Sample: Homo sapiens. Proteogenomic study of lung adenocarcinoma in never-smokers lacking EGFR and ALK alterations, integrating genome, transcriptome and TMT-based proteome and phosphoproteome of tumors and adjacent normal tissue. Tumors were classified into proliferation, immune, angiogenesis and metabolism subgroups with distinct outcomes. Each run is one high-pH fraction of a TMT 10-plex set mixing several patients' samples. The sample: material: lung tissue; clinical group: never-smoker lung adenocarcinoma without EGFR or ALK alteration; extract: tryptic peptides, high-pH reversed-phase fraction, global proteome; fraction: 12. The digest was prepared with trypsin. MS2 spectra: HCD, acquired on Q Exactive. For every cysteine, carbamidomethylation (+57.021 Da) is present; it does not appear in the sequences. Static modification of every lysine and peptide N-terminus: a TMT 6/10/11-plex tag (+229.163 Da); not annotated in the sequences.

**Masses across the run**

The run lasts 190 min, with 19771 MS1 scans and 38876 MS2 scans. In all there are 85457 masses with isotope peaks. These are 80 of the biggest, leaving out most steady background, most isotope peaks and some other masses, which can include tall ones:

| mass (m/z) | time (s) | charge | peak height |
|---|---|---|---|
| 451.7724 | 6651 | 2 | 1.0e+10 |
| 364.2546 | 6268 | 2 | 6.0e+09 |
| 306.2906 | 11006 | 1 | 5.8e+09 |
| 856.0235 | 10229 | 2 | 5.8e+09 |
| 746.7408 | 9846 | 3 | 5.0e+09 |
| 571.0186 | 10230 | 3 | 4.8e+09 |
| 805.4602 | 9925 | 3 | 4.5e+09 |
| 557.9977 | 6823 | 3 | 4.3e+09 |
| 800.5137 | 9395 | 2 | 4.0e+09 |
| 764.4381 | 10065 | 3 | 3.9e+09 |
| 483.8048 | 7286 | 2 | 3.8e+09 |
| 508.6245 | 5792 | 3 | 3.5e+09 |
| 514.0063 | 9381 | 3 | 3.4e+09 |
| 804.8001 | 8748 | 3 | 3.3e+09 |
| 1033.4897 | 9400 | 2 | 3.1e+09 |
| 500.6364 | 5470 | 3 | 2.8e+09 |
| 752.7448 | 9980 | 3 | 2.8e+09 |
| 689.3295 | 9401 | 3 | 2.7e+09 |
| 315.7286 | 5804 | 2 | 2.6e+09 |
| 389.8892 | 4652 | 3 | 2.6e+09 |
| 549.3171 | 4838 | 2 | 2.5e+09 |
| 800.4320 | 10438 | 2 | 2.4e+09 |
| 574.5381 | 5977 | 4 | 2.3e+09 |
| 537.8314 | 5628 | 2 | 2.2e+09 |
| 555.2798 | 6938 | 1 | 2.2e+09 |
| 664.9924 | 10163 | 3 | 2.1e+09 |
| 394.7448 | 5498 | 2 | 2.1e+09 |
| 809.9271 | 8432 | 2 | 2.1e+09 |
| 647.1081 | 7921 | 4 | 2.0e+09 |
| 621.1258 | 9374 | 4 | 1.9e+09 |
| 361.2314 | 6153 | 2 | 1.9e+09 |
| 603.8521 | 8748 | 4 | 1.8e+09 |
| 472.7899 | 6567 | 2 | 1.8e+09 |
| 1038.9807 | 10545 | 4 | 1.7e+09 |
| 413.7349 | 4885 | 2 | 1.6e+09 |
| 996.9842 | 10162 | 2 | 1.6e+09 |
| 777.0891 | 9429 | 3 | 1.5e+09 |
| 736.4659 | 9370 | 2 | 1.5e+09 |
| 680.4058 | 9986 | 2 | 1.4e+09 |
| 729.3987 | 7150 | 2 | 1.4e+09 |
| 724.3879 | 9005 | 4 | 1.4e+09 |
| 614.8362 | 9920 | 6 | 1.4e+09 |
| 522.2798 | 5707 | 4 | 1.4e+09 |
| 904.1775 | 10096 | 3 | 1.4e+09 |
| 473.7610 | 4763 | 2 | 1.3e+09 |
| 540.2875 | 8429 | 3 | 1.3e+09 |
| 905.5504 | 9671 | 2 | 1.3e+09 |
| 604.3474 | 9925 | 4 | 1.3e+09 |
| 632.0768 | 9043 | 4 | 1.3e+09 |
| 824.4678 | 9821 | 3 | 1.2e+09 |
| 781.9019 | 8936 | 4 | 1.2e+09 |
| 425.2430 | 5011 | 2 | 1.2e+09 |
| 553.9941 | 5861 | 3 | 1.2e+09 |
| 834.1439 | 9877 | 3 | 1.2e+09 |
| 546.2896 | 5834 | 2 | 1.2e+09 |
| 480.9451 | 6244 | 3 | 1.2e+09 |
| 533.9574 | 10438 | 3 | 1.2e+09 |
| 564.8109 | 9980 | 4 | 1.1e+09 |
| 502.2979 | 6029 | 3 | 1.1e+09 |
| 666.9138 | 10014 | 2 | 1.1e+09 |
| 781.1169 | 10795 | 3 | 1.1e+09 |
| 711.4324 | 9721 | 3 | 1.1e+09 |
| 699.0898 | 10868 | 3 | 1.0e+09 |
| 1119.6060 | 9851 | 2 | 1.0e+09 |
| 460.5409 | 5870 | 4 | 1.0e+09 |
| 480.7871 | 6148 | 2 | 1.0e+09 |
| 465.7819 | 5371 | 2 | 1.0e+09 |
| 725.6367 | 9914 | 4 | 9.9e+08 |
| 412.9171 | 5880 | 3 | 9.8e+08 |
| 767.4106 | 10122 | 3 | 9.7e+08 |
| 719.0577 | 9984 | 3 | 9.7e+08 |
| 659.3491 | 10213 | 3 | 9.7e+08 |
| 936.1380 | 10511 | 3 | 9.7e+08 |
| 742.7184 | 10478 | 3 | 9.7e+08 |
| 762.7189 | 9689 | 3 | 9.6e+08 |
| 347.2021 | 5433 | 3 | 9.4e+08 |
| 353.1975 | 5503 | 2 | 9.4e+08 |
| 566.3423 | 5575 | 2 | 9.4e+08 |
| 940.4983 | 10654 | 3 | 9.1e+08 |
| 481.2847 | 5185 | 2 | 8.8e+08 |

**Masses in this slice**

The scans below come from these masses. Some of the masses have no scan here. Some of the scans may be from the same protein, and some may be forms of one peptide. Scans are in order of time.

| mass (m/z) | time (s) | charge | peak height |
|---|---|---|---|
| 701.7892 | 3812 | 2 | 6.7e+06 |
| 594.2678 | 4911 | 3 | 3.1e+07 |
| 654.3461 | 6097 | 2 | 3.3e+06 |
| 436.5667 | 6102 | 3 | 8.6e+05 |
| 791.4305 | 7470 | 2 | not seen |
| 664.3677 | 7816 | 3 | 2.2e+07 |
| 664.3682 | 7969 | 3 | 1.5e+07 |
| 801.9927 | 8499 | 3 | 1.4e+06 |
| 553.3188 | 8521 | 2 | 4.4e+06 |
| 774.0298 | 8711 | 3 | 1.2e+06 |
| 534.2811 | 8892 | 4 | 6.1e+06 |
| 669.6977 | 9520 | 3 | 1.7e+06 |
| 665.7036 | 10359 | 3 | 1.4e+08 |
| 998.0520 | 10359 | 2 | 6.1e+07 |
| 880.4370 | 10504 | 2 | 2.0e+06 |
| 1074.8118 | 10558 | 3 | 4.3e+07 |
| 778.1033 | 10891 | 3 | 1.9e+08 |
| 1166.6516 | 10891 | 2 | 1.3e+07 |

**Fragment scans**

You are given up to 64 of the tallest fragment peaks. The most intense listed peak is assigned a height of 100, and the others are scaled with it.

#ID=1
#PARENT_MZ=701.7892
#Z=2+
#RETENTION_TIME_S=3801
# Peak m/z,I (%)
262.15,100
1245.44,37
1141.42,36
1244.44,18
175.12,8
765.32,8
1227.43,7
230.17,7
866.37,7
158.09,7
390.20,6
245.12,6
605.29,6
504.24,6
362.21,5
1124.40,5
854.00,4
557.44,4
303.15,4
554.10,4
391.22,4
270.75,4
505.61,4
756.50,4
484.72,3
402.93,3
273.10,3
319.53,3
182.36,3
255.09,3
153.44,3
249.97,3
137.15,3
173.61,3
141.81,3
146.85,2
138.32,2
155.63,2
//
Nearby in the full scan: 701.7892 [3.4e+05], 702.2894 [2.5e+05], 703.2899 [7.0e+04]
Best hit: CNTCTCDSR
Assignment confidence: very high
Also possible: none
Ion assignments:
175.12	y1
262.15	y2
390.20	b1
504.24	b2
605.29	b3
765.32	b4
866.37	b5
1141.42	b7
158.09	y1-NH3
245.12	y2-NH3
1124.40	b7-NH3
362.21	a1
230.17	cleaved tag

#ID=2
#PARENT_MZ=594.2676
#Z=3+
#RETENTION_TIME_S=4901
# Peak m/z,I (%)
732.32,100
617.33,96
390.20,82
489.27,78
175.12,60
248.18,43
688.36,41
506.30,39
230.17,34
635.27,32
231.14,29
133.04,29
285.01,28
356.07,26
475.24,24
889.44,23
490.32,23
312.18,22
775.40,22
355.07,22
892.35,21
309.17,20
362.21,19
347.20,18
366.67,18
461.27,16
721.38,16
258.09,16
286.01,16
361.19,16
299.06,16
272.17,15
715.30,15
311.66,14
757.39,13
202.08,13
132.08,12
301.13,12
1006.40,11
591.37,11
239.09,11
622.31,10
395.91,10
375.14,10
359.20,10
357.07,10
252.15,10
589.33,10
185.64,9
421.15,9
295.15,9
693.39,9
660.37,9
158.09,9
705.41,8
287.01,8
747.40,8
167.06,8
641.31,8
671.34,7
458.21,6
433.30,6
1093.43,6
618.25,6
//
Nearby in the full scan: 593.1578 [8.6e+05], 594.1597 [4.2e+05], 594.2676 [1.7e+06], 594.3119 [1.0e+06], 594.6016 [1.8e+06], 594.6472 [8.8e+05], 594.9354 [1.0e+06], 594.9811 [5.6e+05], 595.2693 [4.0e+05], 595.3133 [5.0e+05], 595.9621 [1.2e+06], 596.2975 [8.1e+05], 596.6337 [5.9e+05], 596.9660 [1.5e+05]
Best hit: CVQASNCPCYHR
Assignment confidence: very high
Also possible: none
Ion assignments:
175.12	y1
312.18	y2
475.24	y3
635.27	y4
732.32	y5
366.67	y5(2+)
892.35	y6
1006.40	y7
1093.43	y8
390.20	b1
489.27	b2
617.33	b3
688.36	b4
775.40	b5
889.44	b6
158.09	y1-NH3
295.15	y2-NH3
458.21	y3-NH3
618.25	y4-NH3
715.30	y5-NH3
671.34	b4-NH3
757.39	b5-H2O
362.21	a1
461.27	a2
589.33	a3
660.37	a4
747.40	a5
202.08	internal SN
258.09	internal CP
301.13	internal YH
421.15	internal PCY
133.04	imm C(cam)
230.17	cleaved tag

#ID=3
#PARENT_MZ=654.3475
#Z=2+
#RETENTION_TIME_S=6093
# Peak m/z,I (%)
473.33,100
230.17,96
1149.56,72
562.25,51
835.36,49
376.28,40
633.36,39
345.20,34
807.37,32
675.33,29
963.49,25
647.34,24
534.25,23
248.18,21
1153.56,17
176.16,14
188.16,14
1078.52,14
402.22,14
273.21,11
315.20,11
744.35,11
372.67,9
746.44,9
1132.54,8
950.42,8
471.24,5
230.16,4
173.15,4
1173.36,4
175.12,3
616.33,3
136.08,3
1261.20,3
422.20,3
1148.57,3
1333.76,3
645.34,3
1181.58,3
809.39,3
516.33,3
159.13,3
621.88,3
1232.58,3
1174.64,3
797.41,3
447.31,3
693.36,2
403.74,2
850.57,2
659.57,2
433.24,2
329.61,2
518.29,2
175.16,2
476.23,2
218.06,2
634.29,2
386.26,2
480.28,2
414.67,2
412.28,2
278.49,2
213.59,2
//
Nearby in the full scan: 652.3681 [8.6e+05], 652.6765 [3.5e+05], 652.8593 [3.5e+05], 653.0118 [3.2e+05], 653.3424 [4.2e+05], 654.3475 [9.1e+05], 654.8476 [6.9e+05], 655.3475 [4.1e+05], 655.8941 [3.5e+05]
Best hit: DGCICPK
Assignment confidence: very high
Also possible: none
Ion assignments:
376.28	y1
473.33	y2
633.36	y3
746.44	y4
963.49	y6
345.20	b1
402.22	b2
562.25	b3
675.33	b4
835.36	b5
616.33	y3-NH3
534.25	a3
647.34	a4
807.37	a5
645.34	p-H2O(2+)
218.06	internal GC
230.17	cleaved tag

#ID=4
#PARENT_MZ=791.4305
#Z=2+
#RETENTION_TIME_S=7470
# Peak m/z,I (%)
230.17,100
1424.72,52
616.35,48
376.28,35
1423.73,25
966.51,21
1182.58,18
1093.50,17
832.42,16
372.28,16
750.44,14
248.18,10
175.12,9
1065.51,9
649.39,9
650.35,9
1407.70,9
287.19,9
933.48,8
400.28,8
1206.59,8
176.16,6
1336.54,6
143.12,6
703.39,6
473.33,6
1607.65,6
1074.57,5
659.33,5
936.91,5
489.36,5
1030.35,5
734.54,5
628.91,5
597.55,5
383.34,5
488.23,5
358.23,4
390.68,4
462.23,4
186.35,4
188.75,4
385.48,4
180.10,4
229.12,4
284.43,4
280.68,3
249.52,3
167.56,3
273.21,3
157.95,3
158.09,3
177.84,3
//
Best hit: GLTDSETCLK
Assignment confidence: very high
Also possible: none
Ion assignments:
376.28	y1
489.36	y2
649.39	y3
750.44	y4
966.51	y6
1182.58	y8
287.19	b1
400.28	b2
616.35	b4
703.39	b5
832.42	b6
933.48	b7
1093.50	b8
1206.59	b9
372.28	a2
473.33	a3
1065.51	a8
230.17	cleaved tag

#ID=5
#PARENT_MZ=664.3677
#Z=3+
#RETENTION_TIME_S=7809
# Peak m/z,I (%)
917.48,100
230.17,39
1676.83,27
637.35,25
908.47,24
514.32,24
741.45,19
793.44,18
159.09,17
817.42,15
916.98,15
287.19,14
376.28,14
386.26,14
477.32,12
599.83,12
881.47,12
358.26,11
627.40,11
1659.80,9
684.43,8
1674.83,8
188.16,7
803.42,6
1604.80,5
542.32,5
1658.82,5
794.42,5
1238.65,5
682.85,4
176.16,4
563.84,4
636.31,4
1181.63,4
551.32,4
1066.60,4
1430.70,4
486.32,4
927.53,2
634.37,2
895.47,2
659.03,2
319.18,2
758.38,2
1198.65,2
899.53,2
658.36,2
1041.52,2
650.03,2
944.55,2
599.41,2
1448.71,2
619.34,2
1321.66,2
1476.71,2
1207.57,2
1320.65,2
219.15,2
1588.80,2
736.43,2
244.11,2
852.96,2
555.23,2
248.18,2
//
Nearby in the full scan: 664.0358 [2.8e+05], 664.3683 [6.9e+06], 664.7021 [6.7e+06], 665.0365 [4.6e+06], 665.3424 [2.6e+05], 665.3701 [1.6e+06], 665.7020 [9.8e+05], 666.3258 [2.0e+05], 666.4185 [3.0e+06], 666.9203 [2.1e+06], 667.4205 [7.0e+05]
Best hit: GVQLGGWRDGVCTK
Assignment confidence: very high
Also possible: none
Ion assignments:
376.28	y1
477.32	y2
637.35	y3
319.18	y3(2+)
736.43	y4
793.44	y5
908.47	y6
682.85	y10(2+)
803.42	y12(2+)
852.96	y13(2+)
287.19	b1
386.26	b2
514.32	b3
627.40	b4
684.43	b5
741.45	b6
927.53	b7
542.32	b8(2+)
1198.65	b9
599.83	b9(2+)
619.34	y3-H2O
1588.80	y12-NH3
794.42	y12-H2O(2+)
1066.60	b8-NH3
1181.63	b9-NH3
1238.65	b10-NH3
358.26	a2
486.32	a3
599.41	a4
899.53	a7
658.36	p-H2O(3+)
244.11	internal GW
159.09	imm W
230.17	cleaved tag

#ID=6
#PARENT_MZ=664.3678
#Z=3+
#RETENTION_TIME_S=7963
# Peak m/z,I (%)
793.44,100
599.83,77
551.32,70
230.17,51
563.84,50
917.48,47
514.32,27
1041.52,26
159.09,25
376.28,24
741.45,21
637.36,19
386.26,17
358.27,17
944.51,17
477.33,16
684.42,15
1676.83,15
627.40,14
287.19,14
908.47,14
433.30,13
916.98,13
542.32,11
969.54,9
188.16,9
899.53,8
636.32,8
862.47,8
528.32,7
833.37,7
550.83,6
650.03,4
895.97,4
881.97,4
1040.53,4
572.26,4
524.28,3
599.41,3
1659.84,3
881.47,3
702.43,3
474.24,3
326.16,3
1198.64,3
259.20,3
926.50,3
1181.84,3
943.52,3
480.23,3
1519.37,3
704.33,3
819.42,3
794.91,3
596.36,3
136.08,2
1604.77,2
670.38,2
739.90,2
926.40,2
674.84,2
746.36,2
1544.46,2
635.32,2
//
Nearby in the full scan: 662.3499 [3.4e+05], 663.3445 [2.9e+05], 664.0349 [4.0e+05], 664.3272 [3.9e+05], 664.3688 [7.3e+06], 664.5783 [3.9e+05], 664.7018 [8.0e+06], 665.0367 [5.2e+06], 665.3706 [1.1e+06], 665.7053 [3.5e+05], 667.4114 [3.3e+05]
The same precursor as scan 5, but 3 min later. Shared peaks include that scan's b8(2+), b9, b9(2+), y1, y2, y3, y5 and y6.
Best hit: GVQLGGWRDGVCTK
Assignment confidence: very high
Also possible: none
Ion assignments:
376.28	y1
477.33	y2
637.36	y3
793.44	y5
908.47	y6
287.19	b1
386.26	b2
514.32	b3
627.40	b4
684.42	b5
741.45	b6
542.32	b8(2+)
1198.64	b9
599.83	b9(2+)
524.28	y7-NH3(2+)
794.91	y12-NH3(2+)
259.20	a1
358.27	a2
599.41	a4
159.09	imm W
230.17	cleaved tag

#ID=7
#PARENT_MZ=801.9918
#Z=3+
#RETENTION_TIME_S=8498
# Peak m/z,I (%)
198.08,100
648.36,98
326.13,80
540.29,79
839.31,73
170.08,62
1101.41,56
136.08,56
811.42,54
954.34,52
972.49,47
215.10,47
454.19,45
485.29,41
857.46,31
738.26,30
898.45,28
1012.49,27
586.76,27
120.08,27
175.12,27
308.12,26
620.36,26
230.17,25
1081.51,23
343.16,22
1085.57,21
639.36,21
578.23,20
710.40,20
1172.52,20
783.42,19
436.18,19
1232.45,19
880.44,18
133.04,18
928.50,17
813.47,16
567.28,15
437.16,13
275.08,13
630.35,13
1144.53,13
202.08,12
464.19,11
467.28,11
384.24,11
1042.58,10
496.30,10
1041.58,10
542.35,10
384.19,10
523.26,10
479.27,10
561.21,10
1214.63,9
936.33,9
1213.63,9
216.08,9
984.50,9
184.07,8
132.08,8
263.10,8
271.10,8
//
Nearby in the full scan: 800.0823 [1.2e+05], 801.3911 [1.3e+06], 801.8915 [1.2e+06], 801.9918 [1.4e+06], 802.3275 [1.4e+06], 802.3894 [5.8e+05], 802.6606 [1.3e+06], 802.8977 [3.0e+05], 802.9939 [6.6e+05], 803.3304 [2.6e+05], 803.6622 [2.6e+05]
Best hit: PGTYYSNCMFDTCNCER
Assignment confidence: very high
Also possible: none
Ion assignments:
175.12	y1
464.19	y3
578.23	y4
738.26	y5
839.31	y6
954.34	y7
1101.41	y8
1232.45	y9
384.24	b2
485.29	b3
648.36	b4
811.42	b5
898.45	b6
1012.49	b7
1172.52	b8
561.21	y4-NH3
936.33	y7-H2O
467.28	b3-H2O
630.35	b4-H2O
880.44	b6-H2O
620.36	a4
783.42	a5
984.50	a7
1144.53	a8
184.07	internal SN-H2O
202.08	internal SN
263.10	internal FD
275.08	internal NC
120.08	imm F
133.04	imm C(cam)
136.08	imm Y
230.17	cleaved tag

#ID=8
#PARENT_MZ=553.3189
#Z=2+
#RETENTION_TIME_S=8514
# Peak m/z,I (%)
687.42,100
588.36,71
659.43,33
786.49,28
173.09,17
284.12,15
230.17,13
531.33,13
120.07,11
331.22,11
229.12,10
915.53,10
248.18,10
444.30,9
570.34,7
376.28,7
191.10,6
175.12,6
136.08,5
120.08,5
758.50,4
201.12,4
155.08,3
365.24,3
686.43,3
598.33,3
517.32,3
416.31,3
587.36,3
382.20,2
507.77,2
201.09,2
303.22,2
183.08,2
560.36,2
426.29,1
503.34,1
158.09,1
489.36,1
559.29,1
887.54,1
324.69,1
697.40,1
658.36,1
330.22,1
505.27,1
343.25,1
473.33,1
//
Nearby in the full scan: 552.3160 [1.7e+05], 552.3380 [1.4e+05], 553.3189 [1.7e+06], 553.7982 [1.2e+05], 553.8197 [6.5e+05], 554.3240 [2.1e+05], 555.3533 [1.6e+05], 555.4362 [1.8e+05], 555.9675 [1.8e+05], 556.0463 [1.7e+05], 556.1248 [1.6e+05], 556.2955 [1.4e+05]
Best hit: TLSGVVEAT
Assignment confidence: very high
Also possible: none
Ion assignments:
120.07	y1
191.10	y2
331.22	b1
444.30	b2
531.33	b3
588.36	b4
687.42	b5
786.49	b6
915.53	b7
173.09	y2-H2O
426.29	b2-H2O
570.34	b4-H2O
303.22	a1
416.31	a2
503.34	a3
560.36	a4
659.43	a5
758.50	a6
887.54	a7
183.08	internal EA-H2O
201.09	internal EA
201.12	internal LS
229.12	internal VE
230.17	cleaved tag

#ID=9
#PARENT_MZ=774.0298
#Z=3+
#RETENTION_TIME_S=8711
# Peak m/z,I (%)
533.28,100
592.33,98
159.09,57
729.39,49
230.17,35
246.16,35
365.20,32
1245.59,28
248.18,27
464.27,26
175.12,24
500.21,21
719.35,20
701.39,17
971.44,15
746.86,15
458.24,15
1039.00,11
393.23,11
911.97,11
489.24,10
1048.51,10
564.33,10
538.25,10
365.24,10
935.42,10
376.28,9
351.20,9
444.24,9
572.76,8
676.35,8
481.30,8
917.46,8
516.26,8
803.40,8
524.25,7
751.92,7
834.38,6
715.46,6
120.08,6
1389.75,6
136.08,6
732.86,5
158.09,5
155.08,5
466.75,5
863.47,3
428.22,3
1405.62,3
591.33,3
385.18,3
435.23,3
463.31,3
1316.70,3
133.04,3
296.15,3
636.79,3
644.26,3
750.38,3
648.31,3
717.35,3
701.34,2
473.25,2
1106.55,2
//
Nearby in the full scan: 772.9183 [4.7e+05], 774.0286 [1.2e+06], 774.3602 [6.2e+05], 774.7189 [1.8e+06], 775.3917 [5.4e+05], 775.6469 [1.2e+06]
Best hit: YAQHWCS[Dehydrated]QLTDADGPFGR
Assignment confidence: high
Also possible: none
Ion assignments:
175.12	y1
533.28	y5
648.31	y6
719.35	y7
834.38	y8
935.42	y9
1048.51	y10
1245.59	y12
1405.62	y13
393.23	b1
464.27	b2
592.33	b3
729.39	b4
365.20	b4(2+)
458.24	b5(2+)
538.25	b6(2+)
572.76	b7(2+)
636.79	b8(2+)
971.44	b15(2+)
158.09	y1-NH3
516.26	y5-NH3
701.34	y7-H2O
365.24	a1
564.33	a3
701.39	a4
155.08	internal GP
120.08	imm F
133.04	imm C(cam)
136.08	imm Y
159.09	imm W
230.17	cleaved tag

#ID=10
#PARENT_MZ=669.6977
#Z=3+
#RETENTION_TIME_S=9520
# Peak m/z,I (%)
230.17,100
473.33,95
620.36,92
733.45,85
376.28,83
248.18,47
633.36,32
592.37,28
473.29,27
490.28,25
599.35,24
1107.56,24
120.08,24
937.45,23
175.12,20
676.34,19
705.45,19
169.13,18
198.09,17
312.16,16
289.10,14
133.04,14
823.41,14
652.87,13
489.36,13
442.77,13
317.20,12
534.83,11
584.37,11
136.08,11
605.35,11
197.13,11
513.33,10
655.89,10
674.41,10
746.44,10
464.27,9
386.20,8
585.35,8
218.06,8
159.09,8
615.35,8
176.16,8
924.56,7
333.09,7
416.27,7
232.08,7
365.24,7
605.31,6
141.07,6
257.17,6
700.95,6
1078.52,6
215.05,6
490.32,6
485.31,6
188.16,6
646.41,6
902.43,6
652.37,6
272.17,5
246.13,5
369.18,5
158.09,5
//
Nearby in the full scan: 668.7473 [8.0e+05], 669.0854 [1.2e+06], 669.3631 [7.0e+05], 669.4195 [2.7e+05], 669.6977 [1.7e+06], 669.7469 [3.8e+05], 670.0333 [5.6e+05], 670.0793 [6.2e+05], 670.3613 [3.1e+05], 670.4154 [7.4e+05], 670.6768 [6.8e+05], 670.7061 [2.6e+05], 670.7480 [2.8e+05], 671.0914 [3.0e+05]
Against scan 3, the neutral mass is about 699.39 Da heavier. Recurring here: scan 3's y1, y2, y3 and y4.
Best hit: SVGFIPVDGCICPK
Assignment confidence: very high
Also possible: none
Ion assignments:
376.28	y1
473.33	y2
633.36	y3
746.44	y4
1078.52	y7
317.20	b1
416.27	b2
473.29	b3
620.36	b4
733.45	b5
615.35	y3-H2O
592.37	a4
705.45	a5
312.16	internal PVD
333.09	internal DGC
369.18	internal PVDG
120.08	imm F
133.04	imm C(cam)
230.17	cleaved tag

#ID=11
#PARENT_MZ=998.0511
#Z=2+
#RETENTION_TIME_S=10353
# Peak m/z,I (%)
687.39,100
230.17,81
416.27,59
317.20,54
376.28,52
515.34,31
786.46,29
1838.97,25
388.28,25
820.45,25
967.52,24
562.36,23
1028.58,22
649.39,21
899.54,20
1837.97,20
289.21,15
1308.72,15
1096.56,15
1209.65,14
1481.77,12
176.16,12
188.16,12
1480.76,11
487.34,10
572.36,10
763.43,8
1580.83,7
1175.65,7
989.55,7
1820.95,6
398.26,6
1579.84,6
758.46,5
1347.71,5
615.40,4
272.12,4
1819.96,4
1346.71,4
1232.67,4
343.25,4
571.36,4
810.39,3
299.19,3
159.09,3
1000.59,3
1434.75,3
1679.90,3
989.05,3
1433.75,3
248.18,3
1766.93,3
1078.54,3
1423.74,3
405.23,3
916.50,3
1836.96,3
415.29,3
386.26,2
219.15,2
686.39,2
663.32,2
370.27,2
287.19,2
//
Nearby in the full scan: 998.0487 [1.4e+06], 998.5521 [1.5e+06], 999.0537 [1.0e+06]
Best hit: SVVGDVLEFGNSWK
Assignment confidence: very high
Also possible: none
Ion assignments:
376.28	y1
562.36	y2
649.39	y3
763.43	y4
820.45	y5
967.52	y6
1096.56	y7
1209.65	y8
1308.72	y9
1423.74	y10
1480.76	y11
1579.84	y12
317.20	b1
416.27	b2
515.34	b3
572.36	b4
687.39	b5
786.46	b6
899.54	b7
1028.58	b8
1175.65	b9
1232.67	b10
1346.71	b11
1433.75	b12
1078.54	y7-H2O
398.26	b2-H2O
289.21	a1
388.28	a2
487.34	a3
758.46	a6
1000.59	a8
989.05	p-H2O(2+)
989.55	p-NH3(2+)
272.12	internal VGD
159.09	imm W
230.17	cleaved tag
1347.71	b11+i
1434.75	b12+i
1481.77	y11+i
1580.83	y12+i

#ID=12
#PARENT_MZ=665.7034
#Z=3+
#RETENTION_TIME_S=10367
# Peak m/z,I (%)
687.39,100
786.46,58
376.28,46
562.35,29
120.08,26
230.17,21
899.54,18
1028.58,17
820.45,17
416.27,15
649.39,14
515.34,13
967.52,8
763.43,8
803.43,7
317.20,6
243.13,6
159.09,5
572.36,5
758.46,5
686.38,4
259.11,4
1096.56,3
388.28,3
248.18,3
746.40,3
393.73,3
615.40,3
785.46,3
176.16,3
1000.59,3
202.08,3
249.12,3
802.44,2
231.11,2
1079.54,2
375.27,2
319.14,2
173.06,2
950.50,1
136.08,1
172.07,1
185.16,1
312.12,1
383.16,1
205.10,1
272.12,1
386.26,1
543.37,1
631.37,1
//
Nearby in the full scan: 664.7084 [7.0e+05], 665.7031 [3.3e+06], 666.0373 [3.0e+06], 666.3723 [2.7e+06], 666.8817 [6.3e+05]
Same neutral mass as scan 11, in a different charge state and at about the same time. Shared peaks include that scan's b8, y1, y2, y3, y4, y5, y6 and y7.
Best hit: SVVGDVLEFGNSWK
Assignment confidence: very high
Also possible: none
Ion assignments:
376.28	y1
562.35	y2
649.39	y3
763.43	y4
820.45	y5
967.52	y6
1096.56	y7
317.20	b1
416.27	b2
515.34	b3
572.36	b4
687.39	b5
786.46	b6
899.54	b7
1028.58	b8
631.37	y3-H2O
746.40	y4-NH3
802.44	y5-H2O
803.43	y5-NH3
950.50	y6-NH3
1079.54	y7-NH3
388.28	a2
758.46	a6
1000.59	a8
172.07	internal GN
173.06	internal GD
202.08	internal NS
205.10	internal FG
243.13	internal LE
259.11	internal GNS
272.12	internal VGD
319.14	internal FGN
120.08	imm F
159.09	imm W
230.17	cleaved tag

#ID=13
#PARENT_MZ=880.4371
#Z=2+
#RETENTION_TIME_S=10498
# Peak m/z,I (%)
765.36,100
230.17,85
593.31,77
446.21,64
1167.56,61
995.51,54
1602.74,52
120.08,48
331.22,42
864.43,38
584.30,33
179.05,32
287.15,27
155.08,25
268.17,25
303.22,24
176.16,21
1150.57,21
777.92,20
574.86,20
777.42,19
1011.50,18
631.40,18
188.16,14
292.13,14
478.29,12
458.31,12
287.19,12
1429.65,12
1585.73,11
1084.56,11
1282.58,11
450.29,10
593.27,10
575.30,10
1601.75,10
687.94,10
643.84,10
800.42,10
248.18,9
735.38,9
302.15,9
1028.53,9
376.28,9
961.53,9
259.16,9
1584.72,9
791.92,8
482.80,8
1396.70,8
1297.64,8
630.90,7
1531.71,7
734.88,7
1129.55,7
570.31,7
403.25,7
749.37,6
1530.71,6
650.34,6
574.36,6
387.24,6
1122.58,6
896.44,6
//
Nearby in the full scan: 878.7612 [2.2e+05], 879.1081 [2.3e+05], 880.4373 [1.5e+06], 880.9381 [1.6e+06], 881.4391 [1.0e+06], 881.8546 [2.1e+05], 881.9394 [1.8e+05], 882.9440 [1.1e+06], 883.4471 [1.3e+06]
Best hit: TFDGDVFRFPGLC
Assignment confidence: very high
Also possible: none
Ion assignments:
179.05	y1
292.13	y2
446.21	y4
593.27	y5
749.37	y6
896.44	y7
995.51	y8
1167.56	y10
1282.58	y11
1429.65	y12
331.22	b1
478.29	b2
593.31	b3
650.34	b4
765.36	b5
864.43	b6
1011.50	b7
584.30	b8(2+)
734.88	b11(2+)
575.30	b3-H2O
1150.57	b8-NH3
1297.64	b9-NH3
303.22	a1
450.29	a2
155.08	internal PG
268.17	internal PGL
302.15	internal FPG
403.25	internal VFR
120.08	imm F
230.17	cleaved tag
735.38	b11(2+)+i

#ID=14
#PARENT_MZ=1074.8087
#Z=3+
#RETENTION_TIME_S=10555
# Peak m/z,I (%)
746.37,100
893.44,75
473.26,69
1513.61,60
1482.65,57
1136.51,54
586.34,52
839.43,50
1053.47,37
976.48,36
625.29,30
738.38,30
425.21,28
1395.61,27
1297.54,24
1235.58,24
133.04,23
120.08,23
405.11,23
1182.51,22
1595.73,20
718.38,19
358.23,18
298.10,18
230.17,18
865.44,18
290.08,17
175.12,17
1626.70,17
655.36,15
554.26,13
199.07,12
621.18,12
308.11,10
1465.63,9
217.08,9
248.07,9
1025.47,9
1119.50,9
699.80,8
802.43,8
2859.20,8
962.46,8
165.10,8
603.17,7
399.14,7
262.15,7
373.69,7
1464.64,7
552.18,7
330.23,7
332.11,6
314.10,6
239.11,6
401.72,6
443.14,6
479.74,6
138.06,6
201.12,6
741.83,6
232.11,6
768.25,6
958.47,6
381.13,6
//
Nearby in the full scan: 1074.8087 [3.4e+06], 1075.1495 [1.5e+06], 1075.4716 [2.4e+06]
Best hit: QDLCFCEDTDLLSCVCHTLAEYSR isolated at M+1
Assignment confidence: very high
Also possible: none
Ion assignments:
175.12	y1
262.15	y2
425.21	y3
554.26	y4
625.29	y5
738.38	y6
839.43	y7
976.48	y8
1136.51	y9
1235.58	y10
1395.61	y11
1482.65	y12
741.83	y12(2+)
1595.73	y13
358.23	b1
473.26	b2
586.34	b3
746.37	b4
893.44	b5
1053.47	b6
1182.51	b7
1297.54	b8
1513.61	b10
1626.70	b11
958.47	y8-H2O
479.74	y8-H2O(2+)
1464.64	y12-H2O
1465.63	y12-NH3
330.23	a1
718.38	a4
865.44	a5
1025.47	a6
199.07	internal DT-H2O
201.12	internal LS
217.08	internal DT
239.11	internal HT
248.07	internal SC
290.08	internal CE
298.10	internal CH
308.11	internal CF
314.10	internal DTD-H2O
332.11	internal DTD
381.13	internal CHT-H2O
399.14	internal CHT
405.11	internal CED
552.18	internal FCED
120.08	imm F
133.04	imm C(cam)
230.17	cleaved tag

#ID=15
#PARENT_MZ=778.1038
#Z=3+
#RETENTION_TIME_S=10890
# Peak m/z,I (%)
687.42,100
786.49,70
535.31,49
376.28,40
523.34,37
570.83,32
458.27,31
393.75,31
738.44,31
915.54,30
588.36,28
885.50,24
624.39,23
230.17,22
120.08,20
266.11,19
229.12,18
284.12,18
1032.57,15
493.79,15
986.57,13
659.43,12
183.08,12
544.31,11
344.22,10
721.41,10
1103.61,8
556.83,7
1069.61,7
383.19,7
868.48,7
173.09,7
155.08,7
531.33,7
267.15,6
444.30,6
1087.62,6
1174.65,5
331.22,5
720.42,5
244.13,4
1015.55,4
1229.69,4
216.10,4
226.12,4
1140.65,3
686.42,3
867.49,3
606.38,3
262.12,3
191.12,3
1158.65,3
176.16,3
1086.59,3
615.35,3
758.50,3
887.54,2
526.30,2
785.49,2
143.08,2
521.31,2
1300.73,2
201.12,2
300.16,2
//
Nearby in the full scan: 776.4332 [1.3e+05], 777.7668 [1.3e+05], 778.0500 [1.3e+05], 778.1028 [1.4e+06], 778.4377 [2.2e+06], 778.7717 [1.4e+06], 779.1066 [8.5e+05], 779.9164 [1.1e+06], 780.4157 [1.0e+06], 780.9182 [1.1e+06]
Relative to scan 8, this peptide measures about 1226.67 Da heavier. The peaks in common include that scan's b1, b2, b3, b4, b5, b6 and b7.
Best hit: TLSGVVEATAAAFFNTFK
Assignment confidence: very high
Also possible: none
Ion assignments:
376.28	y1
523.34	y2
624.39	y3
738.44	y4
885.50	y5
1032.57	y6
1103.61	y7
1174.65	y8
331.22	b1
444.30	b2
531.33	b3
588.36	b4
687.42	b5
786.49	b6
915.54	b7
986.57	b8
1087.62	b9
1158.65	b10
1229.69	b11
1300.73	b12
606.38	y3-H2O
720.42	y4-H2O
721.41	y4-NH3
867.49	y5-H2O
868.48	y5-NH3
1015.55	y6-NH3
1086.59	y7-NH3
1069.61	b9-H2O
1140.65	b10-H2O
659.43	a5
758.50	a6
887.54	a7
143.08	internal AA
155.08	internal AT-H2O
173.09	internal AT
201.12	internal LS
216.10	internal NT
226.12	internal SGV-H2O
229.12	internal VE
244.13	internal SGV
262.12	internal FN
300.16	internal VEA
120.08	imm F
230.17	cleaved tag

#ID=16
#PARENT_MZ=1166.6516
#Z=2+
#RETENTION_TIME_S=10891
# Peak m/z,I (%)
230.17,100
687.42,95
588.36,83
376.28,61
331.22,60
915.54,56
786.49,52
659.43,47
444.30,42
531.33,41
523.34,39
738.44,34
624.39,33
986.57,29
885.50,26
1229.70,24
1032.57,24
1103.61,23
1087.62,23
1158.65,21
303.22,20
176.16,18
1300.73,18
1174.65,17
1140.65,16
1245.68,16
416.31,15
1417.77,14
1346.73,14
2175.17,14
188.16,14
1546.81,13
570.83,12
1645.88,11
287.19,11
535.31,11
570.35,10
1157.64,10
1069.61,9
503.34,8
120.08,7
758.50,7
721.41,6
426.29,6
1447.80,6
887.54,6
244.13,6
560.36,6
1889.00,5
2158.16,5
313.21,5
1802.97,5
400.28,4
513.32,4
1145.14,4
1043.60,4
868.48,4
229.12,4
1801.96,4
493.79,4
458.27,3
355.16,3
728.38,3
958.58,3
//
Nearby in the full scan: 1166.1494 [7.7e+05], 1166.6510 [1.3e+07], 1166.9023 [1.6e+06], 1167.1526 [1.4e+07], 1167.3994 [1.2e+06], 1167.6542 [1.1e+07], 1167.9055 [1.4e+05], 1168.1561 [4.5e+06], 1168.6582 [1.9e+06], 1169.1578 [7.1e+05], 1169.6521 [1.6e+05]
The same neutral mass as scan 15, at another charge and at about the same time. Recurring here: scan 15's y1, y2, y3, y4, y5, y6, y7 and y8.
Best hit: TLSGVVEATAAAFFNTFK
Assignment confidence: very high
Also possible: none
Ion assignments:
376.28	y1
523.34	y2
624.39	y3
738.44	y4
885.50	y5
1032.57	y6
1103.61	y7
1174.65	y8
1245.68	y9
1346.73	y10
1417.77	y11
1546.81	y12
1645.88	y13
1801.96	y15
1889.00	y16
331.22	b1
444.30	b2
531.33	b3
588.36	b4
687.42	b5
786.49	b6
915.54	b7
986.57	b8
1087.62	b9
1158.65	b10
1229.70	b11
1300.73	b12
1447.80	b13
721.41	y4-NH3
868.48	y5-NH3
426.29	b2-H2O
513.32	b3-H2O
570.35	b4-H2O
1069.61	b9-H2O
1140.65	b10-H2O
303.22	a1
416.31	a2
503.34	a3
560.36	a4
659.43	a5
758.50	a6
887.54	a7
958.58	a8
1157.64	p-H2O(2+)
229.12	internal VE
244.13	internal SGV
120.08	imm F
230.17	cleaved tag
1802.97	y15+i

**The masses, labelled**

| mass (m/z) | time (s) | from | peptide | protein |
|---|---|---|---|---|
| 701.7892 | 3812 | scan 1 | CNTCTCDSR | MUC5AC |
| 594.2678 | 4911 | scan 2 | CVQASNCPCYHR | MUC5AC |
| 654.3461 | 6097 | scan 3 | DGCICPK | MUC5AC |
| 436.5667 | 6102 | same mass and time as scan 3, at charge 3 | DGCICPK | MUC5AC |
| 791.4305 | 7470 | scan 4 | GLTDSETCLK | MUC5AC |
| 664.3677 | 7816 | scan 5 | GVQLGGWRDGVCTK | MUC5AC |
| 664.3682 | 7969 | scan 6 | GVQLGGWRDGVCTK | MUC5AC |
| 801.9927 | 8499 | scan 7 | PGTYYSNCMFDTCNCER | MUC5AC |
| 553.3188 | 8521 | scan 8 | TLSGVVEAT | MUC5AC |
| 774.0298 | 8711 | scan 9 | YAQHWCS[Dehydrated]QLTDADGPFGR | MUC5AC |
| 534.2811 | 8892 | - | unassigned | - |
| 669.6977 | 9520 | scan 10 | SVGFIPVDGCICPK | MUC5AC |
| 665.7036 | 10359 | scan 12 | SVVGDVLEFGNSWK | MUC5AC |
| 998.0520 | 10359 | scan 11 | SVVGDVLEFGNSWK | MUC5AC |
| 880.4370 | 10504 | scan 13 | TFDGDVFRFPGLC | MUC5AC (or a close relative) |
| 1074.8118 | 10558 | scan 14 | QDLCFCEDTDLLSCVCHTLAEYSR isolated at M+1 | MUC5AC |
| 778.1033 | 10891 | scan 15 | TLSGVVEATAAAFFNTFK | MUC5AC |
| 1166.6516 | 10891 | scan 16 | TLSGVVEATAAAFFNTFK | MUC5AC |

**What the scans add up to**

- Scans 1, 2, 3, 4, 5, 6, 7, 8, 9, 10, 11, 12, 13, 14, 15 and 16: 13 peptides of Mucin-5AC (MUC5AC, P98088). These scans cover residues 91-103, 293-316, 479-488, 584-601, 626-643, 650-666, 686-699, 732-745, 755-766, 882-890 and 1053-1066 of its 5654 residues. 1 of the peptides could also come from a close relative.